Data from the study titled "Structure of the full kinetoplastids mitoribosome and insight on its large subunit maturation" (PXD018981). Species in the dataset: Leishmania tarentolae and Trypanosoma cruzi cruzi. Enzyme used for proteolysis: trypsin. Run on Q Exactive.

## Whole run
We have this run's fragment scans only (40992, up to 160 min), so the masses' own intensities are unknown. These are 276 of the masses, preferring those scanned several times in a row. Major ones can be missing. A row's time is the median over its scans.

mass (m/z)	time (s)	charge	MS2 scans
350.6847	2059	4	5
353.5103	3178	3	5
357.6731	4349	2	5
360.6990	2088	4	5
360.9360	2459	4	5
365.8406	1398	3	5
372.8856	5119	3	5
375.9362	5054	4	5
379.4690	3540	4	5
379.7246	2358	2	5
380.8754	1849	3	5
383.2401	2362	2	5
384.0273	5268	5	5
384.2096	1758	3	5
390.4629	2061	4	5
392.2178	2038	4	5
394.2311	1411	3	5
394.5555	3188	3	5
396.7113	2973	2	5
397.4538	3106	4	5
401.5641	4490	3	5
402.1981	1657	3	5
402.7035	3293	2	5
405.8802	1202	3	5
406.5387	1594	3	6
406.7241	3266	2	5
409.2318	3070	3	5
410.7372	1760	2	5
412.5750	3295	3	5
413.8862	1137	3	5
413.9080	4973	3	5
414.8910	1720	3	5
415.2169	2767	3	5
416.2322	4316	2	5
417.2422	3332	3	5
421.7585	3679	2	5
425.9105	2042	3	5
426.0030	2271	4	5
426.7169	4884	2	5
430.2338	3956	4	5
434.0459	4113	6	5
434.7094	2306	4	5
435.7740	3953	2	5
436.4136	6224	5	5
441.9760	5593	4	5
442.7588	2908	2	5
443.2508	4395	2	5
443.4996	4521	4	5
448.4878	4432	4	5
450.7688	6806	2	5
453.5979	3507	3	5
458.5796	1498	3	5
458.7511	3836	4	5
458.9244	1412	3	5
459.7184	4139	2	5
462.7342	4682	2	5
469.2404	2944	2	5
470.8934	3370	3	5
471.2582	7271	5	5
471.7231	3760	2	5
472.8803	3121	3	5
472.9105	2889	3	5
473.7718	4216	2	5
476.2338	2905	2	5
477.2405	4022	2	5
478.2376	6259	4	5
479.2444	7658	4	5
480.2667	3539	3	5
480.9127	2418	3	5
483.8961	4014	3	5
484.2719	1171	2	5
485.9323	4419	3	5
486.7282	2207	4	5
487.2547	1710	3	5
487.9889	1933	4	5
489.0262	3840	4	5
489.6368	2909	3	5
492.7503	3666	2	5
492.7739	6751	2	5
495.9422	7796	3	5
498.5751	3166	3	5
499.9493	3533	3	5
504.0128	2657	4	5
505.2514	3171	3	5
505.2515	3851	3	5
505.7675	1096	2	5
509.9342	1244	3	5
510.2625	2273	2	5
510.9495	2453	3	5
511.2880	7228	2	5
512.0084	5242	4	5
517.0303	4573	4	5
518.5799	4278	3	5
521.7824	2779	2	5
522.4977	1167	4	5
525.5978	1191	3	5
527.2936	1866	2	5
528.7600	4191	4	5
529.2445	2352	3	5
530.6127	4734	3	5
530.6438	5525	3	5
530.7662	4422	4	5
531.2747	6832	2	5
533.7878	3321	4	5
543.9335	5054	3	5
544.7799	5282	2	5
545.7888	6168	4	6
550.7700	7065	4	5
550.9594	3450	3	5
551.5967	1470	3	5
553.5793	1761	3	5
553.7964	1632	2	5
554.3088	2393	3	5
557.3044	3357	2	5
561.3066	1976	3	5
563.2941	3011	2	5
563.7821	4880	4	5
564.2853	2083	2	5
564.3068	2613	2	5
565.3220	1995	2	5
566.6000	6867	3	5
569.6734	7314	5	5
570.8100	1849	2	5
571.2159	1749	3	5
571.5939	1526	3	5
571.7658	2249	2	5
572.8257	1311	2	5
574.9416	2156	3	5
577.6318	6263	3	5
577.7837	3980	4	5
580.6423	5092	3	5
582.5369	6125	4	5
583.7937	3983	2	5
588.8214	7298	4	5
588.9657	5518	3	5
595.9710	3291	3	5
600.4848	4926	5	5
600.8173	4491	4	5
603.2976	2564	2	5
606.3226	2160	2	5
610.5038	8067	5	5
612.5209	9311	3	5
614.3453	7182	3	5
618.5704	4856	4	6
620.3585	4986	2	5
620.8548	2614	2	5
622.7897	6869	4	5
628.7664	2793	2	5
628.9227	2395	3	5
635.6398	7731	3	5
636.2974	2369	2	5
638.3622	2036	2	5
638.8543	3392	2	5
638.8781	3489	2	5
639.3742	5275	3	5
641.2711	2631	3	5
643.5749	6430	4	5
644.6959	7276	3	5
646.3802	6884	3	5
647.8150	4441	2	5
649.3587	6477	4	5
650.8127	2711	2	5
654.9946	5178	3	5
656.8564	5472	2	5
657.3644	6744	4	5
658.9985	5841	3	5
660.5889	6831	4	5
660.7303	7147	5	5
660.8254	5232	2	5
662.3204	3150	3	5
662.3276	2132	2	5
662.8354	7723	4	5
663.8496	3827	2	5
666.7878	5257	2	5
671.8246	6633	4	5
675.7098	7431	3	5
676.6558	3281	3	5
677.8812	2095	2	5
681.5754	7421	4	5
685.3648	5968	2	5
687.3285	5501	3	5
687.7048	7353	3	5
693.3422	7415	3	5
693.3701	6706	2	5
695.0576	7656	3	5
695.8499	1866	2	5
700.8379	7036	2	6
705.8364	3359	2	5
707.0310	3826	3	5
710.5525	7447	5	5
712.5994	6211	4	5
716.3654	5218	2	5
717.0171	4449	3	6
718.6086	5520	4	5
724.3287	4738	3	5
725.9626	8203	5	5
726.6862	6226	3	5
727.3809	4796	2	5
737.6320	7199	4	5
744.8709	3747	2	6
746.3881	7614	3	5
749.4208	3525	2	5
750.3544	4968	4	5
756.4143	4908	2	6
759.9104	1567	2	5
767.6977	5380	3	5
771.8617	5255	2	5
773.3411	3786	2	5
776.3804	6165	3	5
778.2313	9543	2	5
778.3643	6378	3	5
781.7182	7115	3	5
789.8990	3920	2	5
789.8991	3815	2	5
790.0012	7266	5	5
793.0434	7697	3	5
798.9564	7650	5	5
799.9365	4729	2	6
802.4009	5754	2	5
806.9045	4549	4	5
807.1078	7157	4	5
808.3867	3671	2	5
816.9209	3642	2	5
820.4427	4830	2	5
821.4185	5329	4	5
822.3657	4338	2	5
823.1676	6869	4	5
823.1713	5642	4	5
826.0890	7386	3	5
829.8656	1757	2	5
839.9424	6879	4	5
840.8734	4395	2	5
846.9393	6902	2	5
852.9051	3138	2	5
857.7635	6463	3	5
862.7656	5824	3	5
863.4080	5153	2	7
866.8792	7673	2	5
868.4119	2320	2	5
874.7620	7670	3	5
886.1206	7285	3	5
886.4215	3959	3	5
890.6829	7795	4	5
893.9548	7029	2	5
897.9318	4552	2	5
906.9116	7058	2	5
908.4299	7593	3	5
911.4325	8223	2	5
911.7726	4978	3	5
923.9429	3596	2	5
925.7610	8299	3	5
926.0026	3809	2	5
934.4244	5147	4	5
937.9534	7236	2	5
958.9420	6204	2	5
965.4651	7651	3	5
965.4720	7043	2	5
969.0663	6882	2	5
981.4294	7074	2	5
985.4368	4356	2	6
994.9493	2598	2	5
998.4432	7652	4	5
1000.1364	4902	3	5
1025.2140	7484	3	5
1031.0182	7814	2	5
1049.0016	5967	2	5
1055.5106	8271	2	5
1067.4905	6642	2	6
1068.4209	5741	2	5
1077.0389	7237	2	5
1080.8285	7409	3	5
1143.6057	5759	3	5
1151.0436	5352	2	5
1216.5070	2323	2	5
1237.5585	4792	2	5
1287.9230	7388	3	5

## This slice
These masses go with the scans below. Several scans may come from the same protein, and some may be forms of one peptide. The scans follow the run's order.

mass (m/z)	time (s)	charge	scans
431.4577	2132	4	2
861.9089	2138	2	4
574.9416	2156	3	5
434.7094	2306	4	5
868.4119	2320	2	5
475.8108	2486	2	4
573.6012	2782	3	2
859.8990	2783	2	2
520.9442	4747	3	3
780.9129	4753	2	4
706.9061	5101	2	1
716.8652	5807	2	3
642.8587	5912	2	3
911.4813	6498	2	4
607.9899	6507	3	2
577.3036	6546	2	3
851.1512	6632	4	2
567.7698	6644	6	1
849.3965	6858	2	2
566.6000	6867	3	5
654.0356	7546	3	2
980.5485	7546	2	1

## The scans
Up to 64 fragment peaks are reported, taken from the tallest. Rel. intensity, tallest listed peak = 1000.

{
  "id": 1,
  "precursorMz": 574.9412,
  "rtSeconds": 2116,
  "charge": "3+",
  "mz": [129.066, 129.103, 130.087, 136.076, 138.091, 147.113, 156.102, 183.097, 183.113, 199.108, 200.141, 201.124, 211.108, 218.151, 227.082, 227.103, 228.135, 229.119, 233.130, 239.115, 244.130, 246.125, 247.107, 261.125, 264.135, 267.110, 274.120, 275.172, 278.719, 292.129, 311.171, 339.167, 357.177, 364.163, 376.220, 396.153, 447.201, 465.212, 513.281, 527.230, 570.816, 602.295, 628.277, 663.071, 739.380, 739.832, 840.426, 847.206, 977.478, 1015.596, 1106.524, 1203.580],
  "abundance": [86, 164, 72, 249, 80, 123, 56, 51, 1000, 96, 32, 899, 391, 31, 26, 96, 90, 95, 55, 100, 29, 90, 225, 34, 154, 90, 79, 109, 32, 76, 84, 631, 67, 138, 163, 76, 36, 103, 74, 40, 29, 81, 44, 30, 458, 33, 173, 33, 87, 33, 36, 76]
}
Suggested sequence: EVQYPEHTPEHTGAK [near certain, 99%]
From: Uncharacterized protein (LtaPh_0301400, A0A640KCN9)
Annotation: a2 at 201.12, b3-H2O at 339.17, y7 at 739.38, b2-H2O at 211.11, imm. Y at 136.08, y8 at 840.43, y1-H2O at 129.10, y4 at 376.22, internal QY-CO at 264.14, internal PEH at 364.16, y1 at 147.11, y3 at 275.17, internal PEHT at 465.21, internal HT at 239.12, internal PE at 227.10, internal TP at 199.11, b2 at 229.12, internal EH at 267.11, internal VQ at 228.14, y9 at 977.48, internal GA at 129.07, y11^2 at 602.30, y3^2 at 138.09, internal QY at 292.13, y11 at 1203.58, y5 at 513.28, y1-NH3 at 130.09, b3 at 357.18, internal YP-CO at 233.13, internal YPEH at 527.23, y10 at 1106.52, internal YP at 261.13, y2-H2O at 200.14, y2 at 218.15

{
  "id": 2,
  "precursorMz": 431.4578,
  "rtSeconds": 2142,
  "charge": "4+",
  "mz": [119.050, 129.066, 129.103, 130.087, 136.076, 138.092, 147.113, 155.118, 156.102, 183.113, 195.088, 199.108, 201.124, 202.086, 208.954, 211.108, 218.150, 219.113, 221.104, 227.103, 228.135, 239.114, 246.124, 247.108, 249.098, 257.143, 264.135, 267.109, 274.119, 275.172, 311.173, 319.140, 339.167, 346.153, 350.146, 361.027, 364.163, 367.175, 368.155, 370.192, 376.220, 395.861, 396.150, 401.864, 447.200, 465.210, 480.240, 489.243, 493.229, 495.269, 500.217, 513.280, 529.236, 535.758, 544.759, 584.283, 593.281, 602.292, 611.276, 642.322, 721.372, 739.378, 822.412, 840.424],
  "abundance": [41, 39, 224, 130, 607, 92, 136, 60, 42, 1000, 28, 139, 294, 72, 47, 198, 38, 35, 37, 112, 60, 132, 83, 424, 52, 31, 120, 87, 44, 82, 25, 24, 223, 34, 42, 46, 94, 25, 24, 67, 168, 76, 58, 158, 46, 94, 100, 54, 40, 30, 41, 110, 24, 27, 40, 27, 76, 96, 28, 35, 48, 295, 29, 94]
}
Same neutral mass as scan 1, in a different charge state and at about the same time. Shared peaks include scan 1's y2, y3, y3^2, y4, y5, y7, y8 and y11^2.
Suggested sequence: EVQYPEHTPEHTGAK [near certain, 99%]
From: Uncharacterized protein (LtaPh_0301400, A0A640KCN9)
Annotation: imm. Y at 136.08, y7 at 739.38, a2 at 201.12, y1-H2O at 129.10, b3-H2O at 339.17, b2-H2O at 211.11, y4 at 376.22, y11^3 at 401.86, internal TP at 199.11, y1 at 147.11, internal HT at 239.11, y1-NH3 at 130.09, internal PE at 227.10, y5 at 513.28, y9-H2O^2 at 480.24, y11^2 at 602.29, internal PEHT at 465.21, y8 at 840.42, internal PEH at 364.16, y3^2 at 138.09, internal EH at 267.11, y3 at 275.17, y7^2 at 370.19, internal VQ at 228.14, y9^2 at 489.24, internal EH-H2O at 249.10, y7-H2O at 721.37, internal EHT-H2O at 350.15, y10-H2O^2 at 544.76, internal GA at 129.07, y2 at 218.15, internal HT-H2O at 221.10, y6 at 642.32, internal PEH-H2O at 346.15, y5^2 at 257.14, y5-H2O at 495.27, y8-H2O at 822.41, internal HTGA at 367.18, internal EHT at 368.16

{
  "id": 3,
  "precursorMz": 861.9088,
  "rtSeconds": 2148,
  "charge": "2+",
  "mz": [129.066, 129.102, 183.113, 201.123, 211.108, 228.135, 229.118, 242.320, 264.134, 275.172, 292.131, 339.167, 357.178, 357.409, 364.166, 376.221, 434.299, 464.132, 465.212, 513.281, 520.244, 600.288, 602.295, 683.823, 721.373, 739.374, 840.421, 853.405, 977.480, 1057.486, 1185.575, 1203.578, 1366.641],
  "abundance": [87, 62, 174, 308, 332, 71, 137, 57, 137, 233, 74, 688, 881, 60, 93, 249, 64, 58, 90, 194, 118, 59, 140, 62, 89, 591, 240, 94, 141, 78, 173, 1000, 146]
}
The same neutral mass as scan 2, at another charge and at about the same time. Shared peaks include scan 2's y3, y4, y5, y7, y8 and y11^2.
Suggested sequence: EVQYPEHTPEHTGAK [near certain, 99%]
From: Uncharacterized protein (LtaPh_0301400, A0A640KCN9)
Annotation: y11 at 1203.58, b3 at 357.18, b3-H2O at 339.17, y7 at 739.37, b2-H2O at 211.11, a2 at 201.12, y4 at 376.22, y8 at 840.42, y3 at 275.17, y5 at 513.28, y11-H2O at 1185.58, y12 at 1366.64, y9 at 977.48, y11^2 at 602.30, internal QY-CO at 264.13, b2 at 229.12, b4 at 520.24, parent-NH3^2 at 853.41, internal PEHT at 465.21, y7-H2O at 721.37, internal GA at 129.07, internal QY at 292.13, internal VQ at 228.14, y1-H2O at 129.10, y12^2 at 683.82

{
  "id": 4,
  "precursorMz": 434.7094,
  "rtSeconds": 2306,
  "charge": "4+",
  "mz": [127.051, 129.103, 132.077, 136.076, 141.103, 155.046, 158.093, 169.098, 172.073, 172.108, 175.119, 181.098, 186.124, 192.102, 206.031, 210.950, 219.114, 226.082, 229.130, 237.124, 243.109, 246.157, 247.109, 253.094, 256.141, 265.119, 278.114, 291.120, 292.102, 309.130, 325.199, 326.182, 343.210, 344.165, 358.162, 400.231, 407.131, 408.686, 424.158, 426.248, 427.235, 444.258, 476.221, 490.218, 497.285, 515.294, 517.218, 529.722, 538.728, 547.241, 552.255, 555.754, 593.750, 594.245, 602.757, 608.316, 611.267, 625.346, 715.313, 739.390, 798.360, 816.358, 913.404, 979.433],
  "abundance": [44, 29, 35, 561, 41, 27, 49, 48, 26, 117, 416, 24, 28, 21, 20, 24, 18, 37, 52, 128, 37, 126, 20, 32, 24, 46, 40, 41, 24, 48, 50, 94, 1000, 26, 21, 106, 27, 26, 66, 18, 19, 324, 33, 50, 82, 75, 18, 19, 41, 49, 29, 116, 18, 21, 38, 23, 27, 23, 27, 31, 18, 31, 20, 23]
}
Suggested sequence: GNHDKYTYNQATPAR [near certain, 99%]
From: Uncharacterized protein (LtaPh_0301400, A0A640KCN9)
Annotation: y3 at 343.21, imm. Y at 136.08, y1 at 175.12, y4 at 444.26, internal YT-CO at 237.12, y2 at 246.16, y3^2 at 172.11, y3-NH3 at 326.18, y5-H2O at 497.29, y5 at 515.29, b4 at 424.16, y2-NH3 at 229.13, b8^2 at 490.22, y3-H2O at 325.20, b9^2 at 547.24, y1-NH3 at 158.09, internal PA at 169.10, b3 at 309.13, internal YT at 265.12, b3-H2O at 291.12, internal PA-CO at 141.10, b9-NH3^2 at 538.73, internal YN at 278.11, b10-NH3^2 at 602.76, internal NQ at 243.11, internal HD at 253.09, y7-H2O at 739.39, b7 at 816.36, b5 at 552.26, b2-NH3 at 155.05, b4-NH3 at 407.13, b10^2 at 611.27, b6 at 715.31, b7^2 at 408.69, b2 at 172.07, b3-NH3 at 292.10, b8 at 979.43, y6-H2O at 625.35, b6^2 at 358.16, internal YT-H2O at 247.11, y4-NH3 at 427.24, y4-H2O at 426.25, b7-H2O at 798.36

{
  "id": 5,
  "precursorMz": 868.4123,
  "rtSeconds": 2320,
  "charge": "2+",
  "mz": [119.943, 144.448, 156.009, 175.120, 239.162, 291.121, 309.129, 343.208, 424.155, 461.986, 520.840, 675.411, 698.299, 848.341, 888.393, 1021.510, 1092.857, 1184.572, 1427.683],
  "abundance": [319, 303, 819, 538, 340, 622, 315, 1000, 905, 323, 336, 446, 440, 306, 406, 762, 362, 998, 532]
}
Same neutral mass as scan 4, in a different charge state and at about the same time. Recurring here: that scan's b3, b4, y1 and y3.
Suggested sequence: GNHDKYTYNQATPAR [very likely, 90%]
From: Uncharacterized protein (LtaPh_0301400, A0A640KCN9)
Annotation: y3 at 343.21, y10 at 1184.57, b4 at 424.16, y9 at 1021.51, b3-H2O at 291.12, y1 at 175.12, y12 at 1427.68, b6-NH3 at 698.30, b3 at 309.13

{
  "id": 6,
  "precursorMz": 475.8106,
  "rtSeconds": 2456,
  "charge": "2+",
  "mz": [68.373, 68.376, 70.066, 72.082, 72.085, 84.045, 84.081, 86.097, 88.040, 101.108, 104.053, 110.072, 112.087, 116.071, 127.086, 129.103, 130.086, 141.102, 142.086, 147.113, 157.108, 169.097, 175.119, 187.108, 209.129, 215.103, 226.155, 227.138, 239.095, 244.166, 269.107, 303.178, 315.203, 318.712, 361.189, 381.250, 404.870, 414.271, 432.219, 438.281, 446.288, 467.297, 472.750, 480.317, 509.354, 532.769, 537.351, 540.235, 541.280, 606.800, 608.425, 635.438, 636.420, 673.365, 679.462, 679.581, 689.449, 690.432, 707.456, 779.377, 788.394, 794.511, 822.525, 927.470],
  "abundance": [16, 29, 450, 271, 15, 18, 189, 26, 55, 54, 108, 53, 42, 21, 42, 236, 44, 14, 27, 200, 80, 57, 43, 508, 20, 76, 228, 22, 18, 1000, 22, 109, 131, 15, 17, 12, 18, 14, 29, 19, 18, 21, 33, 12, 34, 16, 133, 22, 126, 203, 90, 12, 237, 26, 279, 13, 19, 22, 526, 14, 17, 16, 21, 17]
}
Suggested sequence: RPLAVVAPK [near certain, 99%]
From: Uncharacterized protein (LtaPh_0301400, A0A640KCN9)
Annotation: y2 at 244.17, b7 at 707.46, imm. P at 70.07, a7 at 679.46, imm. V at 72.08, b6 at 636.42, y1-H2O at 129.10, y2-H2O at 226.16, y1 at 147.11, imm. K-NH3 at 84.08, b5 at 537.35, y3 at 315.20, a6 at 608.43, internal AP at 169.10, imm. K at 101.11, y1-NH3 at 130.09, imm. R-NH3 at 112.09, a5 at 509.35, imm. L/I at 86.10, y2-NH3 at 227.14, b7-NH3 at 690.43, parent-NH3^2 at 467.30, b4 at 438.28, b7-H2O at 689.45, y8 at 794.51, b6^2 at 318.71, y4 at 414.27, internal AP-CO at 141.10, internal PLAV at 381.25, internal PLAVV at 480.32

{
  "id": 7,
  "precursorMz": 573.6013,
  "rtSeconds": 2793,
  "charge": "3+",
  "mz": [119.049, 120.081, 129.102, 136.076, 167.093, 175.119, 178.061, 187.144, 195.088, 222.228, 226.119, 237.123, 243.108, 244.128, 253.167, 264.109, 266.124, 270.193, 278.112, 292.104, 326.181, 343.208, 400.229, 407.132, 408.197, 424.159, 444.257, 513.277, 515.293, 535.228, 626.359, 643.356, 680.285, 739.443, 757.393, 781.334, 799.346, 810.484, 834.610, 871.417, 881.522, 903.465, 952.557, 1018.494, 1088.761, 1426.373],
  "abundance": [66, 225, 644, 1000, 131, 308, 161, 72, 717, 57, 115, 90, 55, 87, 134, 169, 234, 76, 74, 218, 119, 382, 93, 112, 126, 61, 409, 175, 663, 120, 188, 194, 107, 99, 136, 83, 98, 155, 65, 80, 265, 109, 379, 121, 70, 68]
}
Compared with scan 4, the neutral mass is about 17.03 Da lighter. Shared peaks include that scan's y1, y3, y4 and y5. Moved by the same mass: that scan's b3 to 292.10, b4 to 407.13, b5 to 535.23, b7 to 799.35.
Suggested sequence: GN(-nh3)HDKYTYNQATPAR [likely, 70%]
From: Uncharacterized protein (LtaPh_0301400, A0A640KCN9), if the peptide is right
Annotation: imm. Y at 136.08, y5 at 515.29, y4 at 444.26, y3 at 343.21, y1 at 175.12, b3 at 292.10, y6 at 643.36, a3 at 264.11, y7 at 757.39, b5 at 535.23, y3-NH3 at 326.18, b4 at 407.13, b6-H2O at 680.29, b7 at 799.35, internal DK at 244.13, b7-H2O at 781.33, internal YN at 278.11, internal NQ at 243.11

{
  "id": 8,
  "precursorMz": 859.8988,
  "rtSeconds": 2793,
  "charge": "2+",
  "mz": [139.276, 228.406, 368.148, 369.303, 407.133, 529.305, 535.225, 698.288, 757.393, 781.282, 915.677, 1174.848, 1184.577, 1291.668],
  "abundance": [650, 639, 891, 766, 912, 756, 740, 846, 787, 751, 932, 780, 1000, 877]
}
Suggested sequence: GN(-nh3)HDKYTYNQATPAR [long shot, 35%]
From: Uncharacterized protein (LtaPh_0301400, A0A640KCN9), if the peptide is right
Annotation: y10 at 1184.58, b4 at 407.13, b6 at 698.29, y7 at 757.39, b5 at 535.23

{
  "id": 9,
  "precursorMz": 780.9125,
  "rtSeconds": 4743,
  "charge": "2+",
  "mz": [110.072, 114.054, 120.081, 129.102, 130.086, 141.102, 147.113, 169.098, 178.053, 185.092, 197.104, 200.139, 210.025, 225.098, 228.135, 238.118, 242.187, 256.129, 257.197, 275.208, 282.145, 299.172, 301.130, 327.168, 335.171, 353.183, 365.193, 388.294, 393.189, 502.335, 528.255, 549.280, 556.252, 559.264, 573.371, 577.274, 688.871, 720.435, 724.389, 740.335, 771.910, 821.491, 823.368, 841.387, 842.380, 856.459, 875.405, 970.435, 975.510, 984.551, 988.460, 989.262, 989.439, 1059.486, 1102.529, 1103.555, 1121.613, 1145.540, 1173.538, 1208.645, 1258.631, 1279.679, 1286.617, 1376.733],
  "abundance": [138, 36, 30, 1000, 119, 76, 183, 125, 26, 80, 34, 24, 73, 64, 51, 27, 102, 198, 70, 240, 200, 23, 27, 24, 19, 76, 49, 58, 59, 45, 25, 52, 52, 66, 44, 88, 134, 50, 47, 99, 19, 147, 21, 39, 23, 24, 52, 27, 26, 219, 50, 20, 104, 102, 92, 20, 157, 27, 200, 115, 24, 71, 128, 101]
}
Suggested sequence: (ac)-AAPASHYTFANLKK [near certain, 99%]
From: Uncharacterized protein (LtaPh_0301400, A0A640KCN9)
Annotation: y1-H2O at 129.10, y2 at 275.21, y8 at 984.55, b3 at 282.15, b11 at 1173.54, internal PAS at 256.13, y1 at 147.11, y9 at 1121.61, y7 at 821.49, imm. H at 110.07, y12^2 at 688.87, b12 at 1286.62, internal AP at 169.10, y1-NH3 at 130.09, y10 at 1208.65, internal LK at 242.19, b10 at 1059.49, y12 at 1376.73, b7 at 740.34, b6 at 577.27, b2 at 185.09, internal AP-CO at 141.10, b4 at 353.18, y11 at 1279.68, y2-H2O at 257.20, b6-H2O at 559.26, internal SH at 225.10, internal PASH at 393.19, y3 at 388.29, internal PASHY at 556.25, a6 at 549.28, internal NL at 228.14, b9 at 988.46, y6 at 720.44, y13^2 at 724.39, y4 at 502.34, y5 at 573.37, b8 at 841.39, b1 at 114.05, internal SH-CO at 197.10, imm. F at 120.08, a11 at 1145.54, internal PAS-H2O at 238.12, b9-H2O at 970.44, internal HY at 301.13, internal APAS at 327.17, internal NL-CO at 200.14, internal ANL at 299.17, b8-H2O at 823.37, parent-H2O^2 at 771.91, b4-H2O at 335.17

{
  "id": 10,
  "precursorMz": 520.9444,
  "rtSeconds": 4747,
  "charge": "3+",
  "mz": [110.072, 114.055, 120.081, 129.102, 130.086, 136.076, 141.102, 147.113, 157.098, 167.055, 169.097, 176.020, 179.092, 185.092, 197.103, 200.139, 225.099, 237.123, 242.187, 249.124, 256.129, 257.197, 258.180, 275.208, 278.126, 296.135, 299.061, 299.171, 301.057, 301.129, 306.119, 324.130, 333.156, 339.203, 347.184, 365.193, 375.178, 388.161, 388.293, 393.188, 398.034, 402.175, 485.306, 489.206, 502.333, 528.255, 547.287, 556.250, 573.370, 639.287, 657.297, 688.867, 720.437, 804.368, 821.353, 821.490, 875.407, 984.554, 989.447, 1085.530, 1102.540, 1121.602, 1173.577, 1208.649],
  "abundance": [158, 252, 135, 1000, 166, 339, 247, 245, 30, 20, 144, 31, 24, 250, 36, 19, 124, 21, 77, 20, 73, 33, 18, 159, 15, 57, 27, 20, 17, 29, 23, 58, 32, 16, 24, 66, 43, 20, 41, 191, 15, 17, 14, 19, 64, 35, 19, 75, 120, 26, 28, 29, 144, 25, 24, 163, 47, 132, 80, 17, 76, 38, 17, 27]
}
Same neutral mass as scan 9, in a different charge state and at about the same time. Shared peaks include that scan's y4, y5, y6, y7, y8, y9, y10 and y12^2.
Suggested sequence: (ac)-AAPASHYTFANLKK [near certain, 99%]
From: Uncharacterized protein (LtaPh_0301400, A0A640KCN9)
Annotation: y1-H2O at 129.10, imm. Y at 136.08, b1 at 114.06, b2 at 185.09, internal AP-CO at 141.10, y1 at 147.11, internal PASH at 393.19, y1-NH3 at 130.09, y7 at 821.49, y2 at 275.21, imm. H at 110.07, internal AP at 169.10, y6 at 720.44, imm. F at 120.08, y8 at 984.55, internal SH at 225.10, y5 at 573.37, internal LK at 242.19, internal PASHY at 556.25, internal PAS at 256.13, y4 at 502.33, internal ASH at 296.14, y3 at 388.29, y9 at 1121.60, internal SH-CO at 197.10, y2-H2O at 257.20, internal FAN at 333.16, a2 at 157.10, internal HY at 301.13, y12^2 at 688.87, internal PASHYT at 657.30, y10 at 1208.65, internal SHY at 388.16, internal TF at 249.12, internal ANL at 299.17, internal SHYT at 489.21, y2-NH3 at 258.18, internal HYT at 402.18, internal ASH-H2O at 278.13, y4-NH3 at 485.31

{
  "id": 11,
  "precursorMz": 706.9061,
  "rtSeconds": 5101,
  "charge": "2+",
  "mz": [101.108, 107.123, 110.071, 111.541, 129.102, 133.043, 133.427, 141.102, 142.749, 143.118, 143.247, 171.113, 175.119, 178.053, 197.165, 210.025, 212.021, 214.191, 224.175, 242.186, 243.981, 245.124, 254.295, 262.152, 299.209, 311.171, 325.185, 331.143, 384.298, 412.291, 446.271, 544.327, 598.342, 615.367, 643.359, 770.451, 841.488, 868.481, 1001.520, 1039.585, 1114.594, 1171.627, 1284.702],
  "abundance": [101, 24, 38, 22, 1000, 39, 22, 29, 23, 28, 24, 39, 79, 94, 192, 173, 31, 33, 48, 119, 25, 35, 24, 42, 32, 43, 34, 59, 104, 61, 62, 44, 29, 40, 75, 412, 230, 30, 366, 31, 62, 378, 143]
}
Suggested sequence: KLGLC(cam)APQVALSR [near certain, 99%]
From: Uncharacterized protein (LtaPh_0301400, A0A640KCN9)
Annotation: y7 at 770.45, y11 at 1171.63, y9 at 1001.52, y8 at 841.49, y12 at 1284.70, b2 at 242.19, a4 at 384.30, a1 at 101.11, y1 at 175.12, b6 at 643.36, y4 at 446.27, y10 at 1114.59, b4 at 412.29, internal GLC(cam) at 331.14, b2-H2O at 224.18, y2 at 262.15, a6 at 615.37, imm. C(cam) at 133.04, internal LG at 171.11, y2-NH3 at 245.12, internal PQV at 325.19, a2 at 214.19, b3 at 299.21, internal LG-CO at 143.12

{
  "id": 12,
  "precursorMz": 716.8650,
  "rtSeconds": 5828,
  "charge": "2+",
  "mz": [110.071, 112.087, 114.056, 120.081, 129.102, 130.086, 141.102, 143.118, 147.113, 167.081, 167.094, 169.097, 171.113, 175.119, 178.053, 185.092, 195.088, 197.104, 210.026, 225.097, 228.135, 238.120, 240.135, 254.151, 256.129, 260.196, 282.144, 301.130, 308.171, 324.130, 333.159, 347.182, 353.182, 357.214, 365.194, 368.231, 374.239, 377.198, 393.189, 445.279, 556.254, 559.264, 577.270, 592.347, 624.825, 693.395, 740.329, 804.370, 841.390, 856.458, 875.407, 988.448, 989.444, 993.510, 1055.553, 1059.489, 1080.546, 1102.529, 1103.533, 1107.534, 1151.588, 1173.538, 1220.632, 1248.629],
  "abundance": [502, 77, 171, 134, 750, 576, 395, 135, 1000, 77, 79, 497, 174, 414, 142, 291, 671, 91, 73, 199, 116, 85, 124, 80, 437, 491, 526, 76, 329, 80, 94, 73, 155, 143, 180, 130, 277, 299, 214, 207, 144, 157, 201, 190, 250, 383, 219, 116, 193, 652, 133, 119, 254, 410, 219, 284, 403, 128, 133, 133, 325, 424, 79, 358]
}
Against scan 9, the neutral mass is about 128.10 Da lighter. The peaks in common include scan 9's b4, b6, b7, b8, b9, b10, b11 and y1. Shifted by that mass: scan 9's y3 to 260.20 (y2 here), y4 to 374.24 (y3 here), y5 to 445.28 (y4 here), y6 to 592.35 (y5 here), y7 to 693.40 (y6 here).
Suggested sequence: (ac)-AAPASHYTFANLK [near certain, 99%]
From: Uncharacterized protein (LtaPh_0301400, A0A640KCN9)
Annotation: y1 at 147.11, y1-H2O at 129.10, y7 at 856.46, y1-NH3 at 130.09, b3 at 282.14, imm. H at 110.07, internal AP at 169.10, y2 at 260.20, internal PAS at 256.13, b11 at 1173.54, y8 at 993.51, y9 at 1080.55, internal AP-CO at 141.10, y6 at 693.40, y11 at 1248.63, y10 at 1151.59, b2 at 185.09, b10 at 1059.49, y3 at 374.24, y11^2 at 624.83, b7 at 740.33, internal PASH at 393.19, y4 at 445.28, b6 at 577.27, internal SH at 225.10, b8 at 841.39, y5 at 592.35, b1 at 114.06, b6-H2O at 559.26, b4 at 353.18, internal PASHY at 556.25, y3-NH3 at 357.21, imm. F at 120.08, internal APA at 240.14, b9 at 988.45, internal NL at 228.14, internal SH-CO at 197.10, internal PAS-H2O at 238.12, a3 at 254.15, b2-H2O at 167.08, internal HY at 301.13

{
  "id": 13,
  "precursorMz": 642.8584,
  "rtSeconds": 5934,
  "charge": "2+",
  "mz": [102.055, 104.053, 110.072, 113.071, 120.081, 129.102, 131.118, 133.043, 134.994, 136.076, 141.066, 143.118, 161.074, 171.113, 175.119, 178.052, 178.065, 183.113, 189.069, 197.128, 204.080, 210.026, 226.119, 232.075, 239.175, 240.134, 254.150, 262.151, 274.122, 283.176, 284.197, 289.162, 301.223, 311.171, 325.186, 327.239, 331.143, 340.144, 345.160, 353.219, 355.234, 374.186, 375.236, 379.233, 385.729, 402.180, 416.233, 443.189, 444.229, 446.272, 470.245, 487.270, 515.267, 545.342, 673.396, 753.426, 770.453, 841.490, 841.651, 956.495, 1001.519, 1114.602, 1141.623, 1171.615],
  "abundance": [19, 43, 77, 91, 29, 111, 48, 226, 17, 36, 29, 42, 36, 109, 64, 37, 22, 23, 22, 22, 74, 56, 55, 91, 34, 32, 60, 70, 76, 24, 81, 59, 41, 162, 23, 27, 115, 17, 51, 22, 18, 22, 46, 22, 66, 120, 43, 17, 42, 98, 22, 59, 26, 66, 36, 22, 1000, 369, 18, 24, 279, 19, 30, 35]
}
Against scan 11, this peptide measures about 128.10 Da lighter. Recurring here: that scan's y1, y2, y4, y7, y8, y9, y10 and y11. Moved by the same mass: scan 11's b3 to 171.11 (b2 here), b4 to 284.20 (b3 here), b6 to 515.27 (b5 here).
Suggested sequence: LGLC(cam)APQVALSR [near certain, 99%]
From: Uncharacterized protein (LtaPh_0301400, A0A640KCN9)
Annotation: y7 at 770.45, y8 at 841.49, y9 at 1001.52, imm. C(cam) at 133.04, internal GLC(cam)A at 402.18, internal GLC(cam) at 331.14, b2 at 171.11, y4 at 446.27, internal C(cam)A at 232.08, b3 at 284.20, internal LC(cam) at 274.12, internal C(cam)A-CO at 204.08, y2 at 262.15, y7^2 at 385.73, y5 at 545.34, y1 at 175.12, a5 at 487.27, internal PQ at 226.12, internal LC(cam)A at 345.16, y3 at 375.24, a4 at 416.23, a2 at 143.12, b4 at 444.23, y6 at 673.40, y11 at 1171.62, b5 at 515.27, internal PQV at 325.19, y7-NH3 at 753.43, y10 at 1114.60

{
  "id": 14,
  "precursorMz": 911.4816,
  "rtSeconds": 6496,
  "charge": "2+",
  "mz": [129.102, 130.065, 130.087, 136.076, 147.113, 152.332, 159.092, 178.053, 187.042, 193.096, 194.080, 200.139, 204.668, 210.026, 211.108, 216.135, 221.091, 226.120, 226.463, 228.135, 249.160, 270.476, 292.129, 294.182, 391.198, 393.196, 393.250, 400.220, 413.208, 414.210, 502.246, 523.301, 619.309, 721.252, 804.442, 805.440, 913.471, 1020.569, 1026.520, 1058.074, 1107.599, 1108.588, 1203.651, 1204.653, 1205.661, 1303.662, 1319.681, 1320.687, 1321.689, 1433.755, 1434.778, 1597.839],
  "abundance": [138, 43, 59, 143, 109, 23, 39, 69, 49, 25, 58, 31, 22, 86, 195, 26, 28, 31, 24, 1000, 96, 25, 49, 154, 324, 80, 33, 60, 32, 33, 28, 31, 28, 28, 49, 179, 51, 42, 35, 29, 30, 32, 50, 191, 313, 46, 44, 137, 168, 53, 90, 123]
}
Suggested sequence: VQYIDPSSKPQWVFK [near certain, 99%]
From: Uncharacterized protein (LtaPh_0301400, A0A640KCN9)
Annotation: b2 at 228.14, b3 at 391.20, b2-NH3 at 211.11, y2 at 294.18, imm. Y at 136.08, y1-H2O at 129.10, y1 at 147.11, internal PSSK at 400.22, y1-NH3 at 130.09, y10 at 1203.65, y6 at 804.44, internal QY at 292.13, imm. W at 159.09, y3 at 393.25, internal PQ at 226.12, a2 at 200.14, b5 at 619.31, internal SK at 216.14

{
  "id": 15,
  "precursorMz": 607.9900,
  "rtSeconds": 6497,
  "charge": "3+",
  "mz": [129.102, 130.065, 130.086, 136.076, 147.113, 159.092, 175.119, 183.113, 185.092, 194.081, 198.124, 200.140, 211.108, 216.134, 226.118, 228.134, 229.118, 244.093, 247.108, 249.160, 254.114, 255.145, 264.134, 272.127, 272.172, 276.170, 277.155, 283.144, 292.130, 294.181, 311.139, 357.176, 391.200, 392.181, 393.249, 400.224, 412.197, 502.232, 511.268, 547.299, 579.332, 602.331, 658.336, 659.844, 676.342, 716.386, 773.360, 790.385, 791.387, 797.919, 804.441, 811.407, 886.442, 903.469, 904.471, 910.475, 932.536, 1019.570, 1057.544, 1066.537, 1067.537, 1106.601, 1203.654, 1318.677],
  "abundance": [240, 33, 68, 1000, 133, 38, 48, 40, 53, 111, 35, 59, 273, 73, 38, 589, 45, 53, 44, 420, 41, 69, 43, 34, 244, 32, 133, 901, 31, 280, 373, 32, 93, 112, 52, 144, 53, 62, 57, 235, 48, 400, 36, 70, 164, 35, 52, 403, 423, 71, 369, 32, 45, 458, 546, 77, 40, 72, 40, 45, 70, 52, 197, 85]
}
Same neutral mass as scan 14, at another charge and at about the same time. Recurring here: that scan's b2, b3, y1, y2, y3, y6 and y10.
Suggested sequence: VQYIDPSSKPQWVFK [near certain, 99%]
From: Uncharacterized protein (LtaPh_0301400, A0A640KCN9)
Annotation: imm. Y at 136.08, b2 at 228.13, y10^2 at 602.33, y6 at 804.44, y2 at 294.18, b2-NH3 at 211.11, y1-H2O at 129.10, y10 at 1203.65, y2-NH3 at 277.16, y1 at 147.11, internal YID at 392.18, b3 at 391.20, y11 at 1318.68, internal SK at 216.13, y8 at 1019.57, y13^2 at 797.92, y11^2 at 659.84, y1-NH3 at 130.09, a2 at 200.14, internal PQWV at 511.27, internal PS at 185.09, internal PQW at 412.20, y9 at 1106.60, y3 at 393.25, y4 at 579.33, internal ID at 229.12, internal QY-CO at 264.13, internal PSS-H2O at 254.11, y7 at 932.54, imm. W at 159.09, internal PQ at 226.12, internal PQWVF at 658.34, internal PQ-CO at 198.12, y12^2 at 716.39, internal PSS at 272.13, y2-H2O at 276.17, internal QY at 292.13
Likely co-fragmented peptide: FYLNEFQPR [z=2] - y1 at 175.12, y2 at 272.17, b2 at 311.14, y4 at 547.30, y5 at 676.34, y6 at 790.39, y7 at 903.47, y8 at 1066.54

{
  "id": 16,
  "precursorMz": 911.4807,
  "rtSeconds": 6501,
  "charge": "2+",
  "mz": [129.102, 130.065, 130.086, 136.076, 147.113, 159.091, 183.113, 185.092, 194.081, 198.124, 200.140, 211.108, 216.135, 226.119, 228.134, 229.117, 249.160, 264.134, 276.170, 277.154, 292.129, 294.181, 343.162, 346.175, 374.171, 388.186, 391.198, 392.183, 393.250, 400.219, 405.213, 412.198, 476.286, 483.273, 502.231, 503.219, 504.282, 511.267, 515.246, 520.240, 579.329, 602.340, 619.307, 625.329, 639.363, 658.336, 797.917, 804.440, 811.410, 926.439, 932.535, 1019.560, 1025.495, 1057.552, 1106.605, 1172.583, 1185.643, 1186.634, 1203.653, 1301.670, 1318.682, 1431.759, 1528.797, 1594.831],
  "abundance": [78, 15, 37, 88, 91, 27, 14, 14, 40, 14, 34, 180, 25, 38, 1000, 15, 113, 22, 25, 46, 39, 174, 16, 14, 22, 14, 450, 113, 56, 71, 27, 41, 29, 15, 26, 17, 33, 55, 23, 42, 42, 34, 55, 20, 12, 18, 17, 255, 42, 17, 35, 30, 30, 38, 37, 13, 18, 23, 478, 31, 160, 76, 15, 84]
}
The same neutral mass as scan 15, in a different charge state and at about the same time. Shared peaks include that scan's y4, y6, y7, y8, y9, y10, y11 and y13^2.
Suggested sequence: VQYIDPSSKPQWVFK [near certain, 99%]
From: Uncharacterized protein (LtaPh_0301400, A0A640KCN9)
Annotation: b2 at 228.13, y10 at 1203.65, b3 at 391.20, y6 at 804.44, b2-NH3 at 211.11, y2 at 294.18, y11 at 1318.68, internal YID at 392.18, y1 at 147.11, imm. Y at 136.08, y13 at 1594.83, y1-H2O at 129.10, y12 at 1431.76, internal PSSK at 400.22, y3 at 393.25, b5 at 619.31, internal PQWV at 511.27, y2-NH3 at 277.15, y4 at 579.33, internal QYID at 520.24, internal PQW at 412.20, internal QY at 292.13, internal PQ at 226.12, y9 at 1106.61, y1-NH3 at 130.09, y7 at 932.54, a2 at 200.14, b4 at 504.28, y8 at 1019.56, a4 at 476.29, internal QYI at 405.21, imm. W at 159.09, internal SK at 216.14, y2-H2O at 276.17, y10-NH3 at 1186.63, internal QY-CO at 264.13, b3-NH3 at 374.17, internal PSSKPQ at 625.33, y10-H2O at 1185.64, internal PQWVF at 658.34, y13^2 at 797.92, internal ID at 229.12, internal PQ-CO at 198.12, internal PS at 185.09

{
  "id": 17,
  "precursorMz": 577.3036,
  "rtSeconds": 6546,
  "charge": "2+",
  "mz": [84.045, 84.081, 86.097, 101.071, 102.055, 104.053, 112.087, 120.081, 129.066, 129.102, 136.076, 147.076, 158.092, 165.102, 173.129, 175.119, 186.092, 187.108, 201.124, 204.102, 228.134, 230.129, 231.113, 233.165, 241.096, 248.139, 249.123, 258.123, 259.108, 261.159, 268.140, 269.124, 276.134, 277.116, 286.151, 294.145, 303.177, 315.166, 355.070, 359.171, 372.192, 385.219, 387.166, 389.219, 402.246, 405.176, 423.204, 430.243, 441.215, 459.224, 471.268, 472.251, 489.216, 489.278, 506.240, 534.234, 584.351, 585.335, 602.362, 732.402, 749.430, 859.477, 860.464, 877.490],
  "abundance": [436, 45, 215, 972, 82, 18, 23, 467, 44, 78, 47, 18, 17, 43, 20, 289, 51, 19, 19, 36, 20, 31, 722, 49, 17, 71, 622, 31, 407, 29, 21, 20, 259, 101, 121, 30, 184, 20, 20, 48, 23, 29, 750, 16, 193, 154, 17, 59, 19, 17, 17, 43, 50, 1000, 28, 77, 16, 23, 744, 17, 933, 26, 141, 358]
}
Suggested sequence: EFQFLSVQR [near certain, 99%]
From: Uncharacterized protein (LtaPh_0301400, A0A640KCN9)
Annotation: y4 at 489.28, imm. Q at 101.07, y6 at 749.43, b3-H2O at 387.17, y5 at 602.36, a2 at 249.12, imm. F at 120.08, imm. E-H2O at 84.05, b2-H2O at 259.11, y7 at 877.49, y1 at 175.12, internal FQ at 276.13, imm. L/I at 86.10, y3 at 402.25, y2 at 303.18, b3 at 405.18, y7-NH3 at 860.46, y2-NH3 at 286.15, b2 at 277.12, a1 at 102.06, b4-H2O at 534.23, internal FQ-CO at 248.14, y7-H2O^2 at 430.24, internal FL-CO at 233.17, y4-NH3 at 472.25, internal FL at 261.16, y3-NH3 at 385.22, y7-H2O at 859.48, y5-NH3 at 585.34, imm. R-NH3 at 112.09, internal VQ at 228.13, internal SVQ at 315.17, internal LS-CO at 173.13, internal SV at 187.11, internal LS at 201.12, internal FQF at 423.20, y6-NH3 at 732.40, y1-NH3 at 158.09, y4-H2O at 471.27, y5-H2O at 584.35, internal QFL at 389.22

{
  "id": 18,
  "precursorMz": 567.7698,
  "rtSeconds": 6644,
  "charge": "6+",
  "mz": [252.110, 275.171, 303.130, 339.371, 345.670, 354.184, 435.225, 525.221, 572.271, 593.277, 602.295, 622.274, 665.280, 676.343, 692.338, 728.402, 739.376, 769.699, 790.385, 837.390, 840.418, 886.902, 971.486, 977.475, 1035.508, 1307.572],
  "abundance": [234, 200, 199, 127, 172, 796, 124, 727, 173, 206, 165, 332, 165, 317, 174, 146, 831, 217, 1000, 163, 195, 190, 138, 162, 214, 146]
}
Relative to scan 3, this peptide measures about 1678.77 Da heavier. The peaks in common include that scan's y3, y7, y8, y9 and y11^2.
Suggested sequence: SWHNPLSAPSMWEREVQYPEHTPEHTGAK [very likely, 90%]
From: Uncharacterized protein (LtaPh_0301400, A0A640KCN9)
Annotation: y7 at 739.38, b4 at 525.22, b5 at 622.27, internal HN at 252.11, y11-H2O^2 at 593.28, y3 at 275.17, b5-NH3^2 at 303.13, y8 at 840.42, y11^2 at 602.30, y9 at 977.48

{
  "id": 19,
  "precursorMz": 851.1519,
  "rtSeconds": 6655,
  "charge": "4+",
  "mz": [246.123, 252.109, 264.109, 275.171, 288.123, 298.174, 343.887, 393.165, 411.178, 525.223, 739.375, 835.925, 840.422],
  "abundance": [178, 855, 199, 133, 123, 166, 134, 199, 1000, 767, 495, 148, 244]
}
Same neutral mass as scan 18, in a different charge state and at about the same time. The peaks in common include that scan's b4, y3, y7 and y8.
Suggested sequence: SWHNPLSAPSMWEREVQYPEHTPEHTGAK [toss-up, 60%]
From: Uncharacterized protein (LtaPh_0301400, A0A640KCN9), if the peptide is right
Annotation: b3 at 411.18, internal HN at 252.11, b4 at 525.22, y7 at 739.38, y8 at 840.42, b3-H2O at 393.17, a2 at 246.12, internal PLS at 298.17, y3 at 275.17

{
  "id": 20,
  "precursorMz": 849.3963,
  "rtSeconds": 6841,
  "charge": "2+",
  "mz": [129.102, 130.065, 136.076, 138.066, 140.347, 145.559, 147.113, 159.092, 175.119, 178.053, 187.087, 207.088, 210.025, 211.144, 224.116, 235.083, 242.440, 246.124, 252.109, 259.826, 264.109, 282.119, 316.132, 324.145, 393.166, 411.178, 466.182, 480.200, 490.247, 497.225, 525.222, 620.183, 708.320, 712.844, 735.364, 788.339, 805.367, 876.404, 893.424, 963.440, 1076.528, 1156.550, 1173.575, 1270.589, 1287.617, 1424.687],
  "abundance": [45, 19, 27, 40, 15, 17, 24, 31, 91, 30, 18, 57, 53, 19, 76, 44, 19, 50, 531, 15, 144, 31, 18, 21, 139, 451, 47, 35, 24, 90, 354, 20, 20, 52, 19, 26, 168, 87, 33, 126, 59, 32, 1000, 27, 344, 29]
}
Suggested sequence: SWHNPLSAPSMWER [near certain, 99%]
From: Uncharacterized protein (LtaPh_0301400, A0A640KCN9)
Annotation: y10 at 1173.58, internal HN at 252.11, b3 at 411.18, b4 at 525.22, y11 at 1287.62, y6 at 805.37, b3-H2O at 393.17, y8 at 963.44, y1 at 175.12, a4 at 497.23, y7 at 876.40, internal HN-CO at 224.12, y9 at 1076.53, y12^2 at 712.84, a2 at 246.12, b8 at 893.42, y10-NH3 at 1156.55, imm. W at 159.09, y12 at 1424.69, y11-NH3 at 1270.59, y6-NH3 at 788.34, y3 at 490.25, internal WH at 324.15, y5 at 708.32, b6 at 735.36, internal PL at 211.14, internal WE at 316.13

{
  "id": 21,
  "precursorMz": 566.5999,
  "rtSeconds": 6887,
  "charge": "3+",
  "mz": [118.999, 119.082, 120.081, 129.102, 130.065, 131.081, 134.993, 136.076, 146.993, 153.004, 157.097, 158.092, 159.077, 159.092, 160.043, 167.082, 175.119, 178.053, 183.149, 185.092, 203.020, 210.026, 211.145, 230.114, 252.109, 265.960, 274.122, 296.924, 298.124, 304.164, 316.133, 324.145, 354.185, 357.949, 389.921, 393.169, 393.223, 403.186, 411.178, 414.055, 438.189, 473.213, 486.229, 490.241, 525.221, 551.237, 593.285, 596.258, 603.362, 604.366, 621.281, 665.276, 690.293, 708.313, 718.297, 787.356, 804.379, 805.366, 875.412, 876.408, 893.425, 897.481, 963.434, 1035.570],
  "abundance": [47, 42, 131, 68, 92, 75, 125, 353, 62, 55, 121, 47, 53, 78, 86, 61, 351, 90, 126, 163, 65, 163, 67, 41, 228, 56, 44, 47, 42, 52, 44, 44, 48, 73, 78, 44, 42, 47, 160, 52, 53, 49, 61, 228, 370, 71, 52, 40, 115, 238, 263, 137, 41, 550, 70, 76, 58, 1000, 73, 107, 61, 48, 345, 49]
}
The same neutral mass as scan 20, in a different charge state. The peaks in common include that scan's b4, b8, y1, y3, y5, y6, y7 and y8.
Suggested sequence: SWHNPLSAPSMWER [near certain, 99%]
From: Uncharacterized protein (LtaPh_0301400, A0A640KCN9)
Annotation: y6 at 805.37, y5 at 708.31, b4 at 525.22, y1 at 175.12, y8 at 963.43, y4 at 621.28, y3 at 490.24, internal HN at 252.11, internal PS at 185.09, b3 at 411.18, internal PL-CO at 183.15, internal PS-CO at 157.10, y7 at 876.41, imm. W at 159.09, y6-H2O at 787.36, internal SA-CO at 131.08, b8-H2O at 875.41, internal PL at 211.15, internal PS-H2O at 167.08, b8 at 893.43, b7-H2O at 804.38, internal WHN at 438.19, internal SA at 159.08, y2 at 304.16, y3-NH3 at 473.21, y1-NH3 at 158.09, y6^2 at 403.19, b3-H2O at 393.17, internal PSM at 316.13, b2 at 274.12, internal WH at 324.15, internal PSM-H2O at 298.12

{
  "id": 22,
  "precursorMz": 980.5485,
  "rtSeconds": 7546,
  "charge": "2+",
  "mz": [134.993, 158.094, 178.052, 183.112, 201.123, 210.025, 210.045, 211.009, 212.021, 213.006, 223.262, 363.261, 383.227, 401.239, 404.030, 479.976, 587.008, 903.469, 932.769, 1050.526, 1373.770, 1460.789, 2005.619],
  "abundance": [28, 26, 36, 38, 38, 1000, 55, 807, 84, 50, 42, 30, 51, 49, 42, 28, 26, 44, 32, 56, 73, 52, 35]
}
Suggested sequence: VTVTVSPLLFGYGHTLQK [very likely, 90%]
From: Uncharacterized protein (LtaPh_0301400, A0A640KCN9)
Annotation: y9 at 1050.53, y13 at 1460.79, b4-H2O at 383.23, b4 at 401.24, y8 at 903.47, b2-H2O at 183.11, b2 at 201.12

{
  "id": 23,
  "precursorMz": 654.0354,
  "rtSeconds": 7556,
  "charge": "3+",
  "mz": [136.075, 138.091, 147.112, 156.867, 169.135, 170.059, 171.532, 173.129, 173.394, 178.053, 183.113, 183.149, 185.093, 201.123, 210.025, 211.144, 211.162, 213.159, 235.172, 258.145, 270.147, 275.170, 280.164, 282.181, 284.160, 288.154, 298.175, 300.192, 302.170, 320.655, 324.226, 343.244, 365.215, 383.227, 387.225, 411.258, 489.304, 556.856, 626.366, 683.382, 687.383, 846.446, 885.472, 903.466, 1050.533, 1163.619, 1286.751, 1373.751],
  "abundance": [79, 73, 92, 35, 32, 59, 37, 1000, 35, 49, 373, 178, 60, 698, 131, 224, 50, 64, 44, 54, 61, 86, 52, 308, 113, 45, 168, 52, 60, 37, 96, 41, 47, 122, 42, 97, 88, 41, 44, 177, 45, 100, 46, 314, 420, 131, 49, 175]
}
Same neutral mass as scan 22, at another charge and at about the same time. The peaks in common include scan 22's b2, y8 and y9.
Suggested sequence: VTVTVSPLLFGYGHTLQK [near certain, 99%]
From: Uncharacterized protein (LtaPh_0301400, A0A640KCN9)
Annotation: a2 at 173.13, b2 at 201.12, y9 at 1050.53, b2-H2O at 183.11, y8 at 903.47, b3-H2O at 282.18, internal PL at 211.14, internal PL-CO at 183.15, y6 at 683.38, y12 at 1373.75, internal SPL at 298.18, y10 at 1163.62, b4-H2O at 383.23, internal VSP at 284.16, y7 at 846.45, internal SPLL at 411.26, internal PLL at 324.23, y1 at 147.11, y4 at 489.30, y2 at 275.17, imm. Y at 136.08, y2^2 at 138.09, internal TVS-H2O at 270.15, internal TVT at 302.17, internal SP at 185.09, y2-NH3 at 258.15, b3 at 300.19, internal SPL-H2O at 280.16, y12^2 at 687.38, internal TVS at 288.15, y5 at 626.37, internal VTVS at 387.23

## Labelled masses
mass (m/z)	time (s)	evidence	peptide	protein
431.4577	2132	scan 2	EVQYPEHTPEHTGAK	Uncharacterized protein (A0A640KCN9)
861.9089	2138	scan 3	EVQYPEHTPEHTGAK	Uncharacterized protein (A0A640KCN9)
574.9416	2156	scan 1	EVQYPEHTPEHTGAK	Uncharacterized protein (A0A640KCN9)
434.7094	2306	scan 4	GNHDKYTYNQATPAR	Uncharacterized protein (A0A640KCN9)
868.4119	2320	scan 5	GNHDKYTYNQATPAR	Uncharacterized protein (A0A640KCN9)
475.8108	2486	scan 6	RPLAVVAPK	Uncharacterized protein (A0A640KCN9)
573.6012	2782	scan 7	GN(-nh3)HDKYTYNQATPAR (uncertain)	Uncharacterized protein (A0A640KCN9), if the peptide is right
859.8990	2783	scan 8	GN(-nh3)HDKYTYNQATPAR (only a guess)	Uncharacterized protein (A0A640KCN9), if the peptide is right
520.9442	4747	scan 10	(ac)-AAPASHYTFANLKK	Uncharacterized protein (A0A640KCN9)
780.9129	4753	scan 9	(ac)-AAPASHYTFANLKK	Uncharacterized protein (A0A640KCN9)
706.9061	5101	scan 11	KLGLC(cam)APQVALSR	Uncharacterized protein (A0A640KCN9)
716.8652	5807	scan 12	(ac)-AAPASHYTFANLK	Uncharacterized protein (A0A640KCN9)
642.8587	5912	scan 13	LGLC(cam)APQVALSR	Uncharacterized protein (A0A640KCN9)
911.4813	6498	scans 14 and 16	VQYIDPSSKPQWVFK	Uncharacterized protein (A0A640KCN9)
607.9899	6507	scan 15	VQYIDPSSKPQWVFK	Uncharacterized protein (A0A640KCN9)
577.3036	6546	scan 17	EFQFLSVQR	Uncharacterized protein (A0A640KCN9)
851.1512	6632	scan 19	SWHNPLSAPSMWEREVQYPEHTPEHTGAK (uncertain)	Uncharacterized protein (A0A640KCN9), if the peptide is right
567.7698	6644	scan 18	SWHNPLSAPSMWEREVQYPEHTPEHTGAK	Uncharacterized protein (A0A640KCN9)
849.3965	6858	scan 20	SWHNPLSAPSMWER	Uncharacterized protein (A0A640KCN9)
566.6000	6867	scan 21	SWHNPLSAPSMWER	Uncharacterized protein (A0A640KCN9)
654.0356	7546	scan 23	VTVTVSPLLFGYGHTLQK	Uncharacterized protein (A0A640KCN9)
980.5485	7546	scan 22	VTVTVSPLLFGYGHTLQK	Uncharacterized protein (A0A640KCN9)

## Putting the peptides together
- Scans 1, 2, 3, 4, 5, 6, 9, 10, 11, 12, 13, 14, 15, 16, 17, 18, 20, 21, 22 and 23: 12 peptides of Uncharacterized protein (LtaPh_0301400, A0A640KCN9). These scans cover residues 2-27, 53-67, 96-104, 115-167 and 181-198 of its 311 residues. Scans 7, 8 and 19 may belong here too.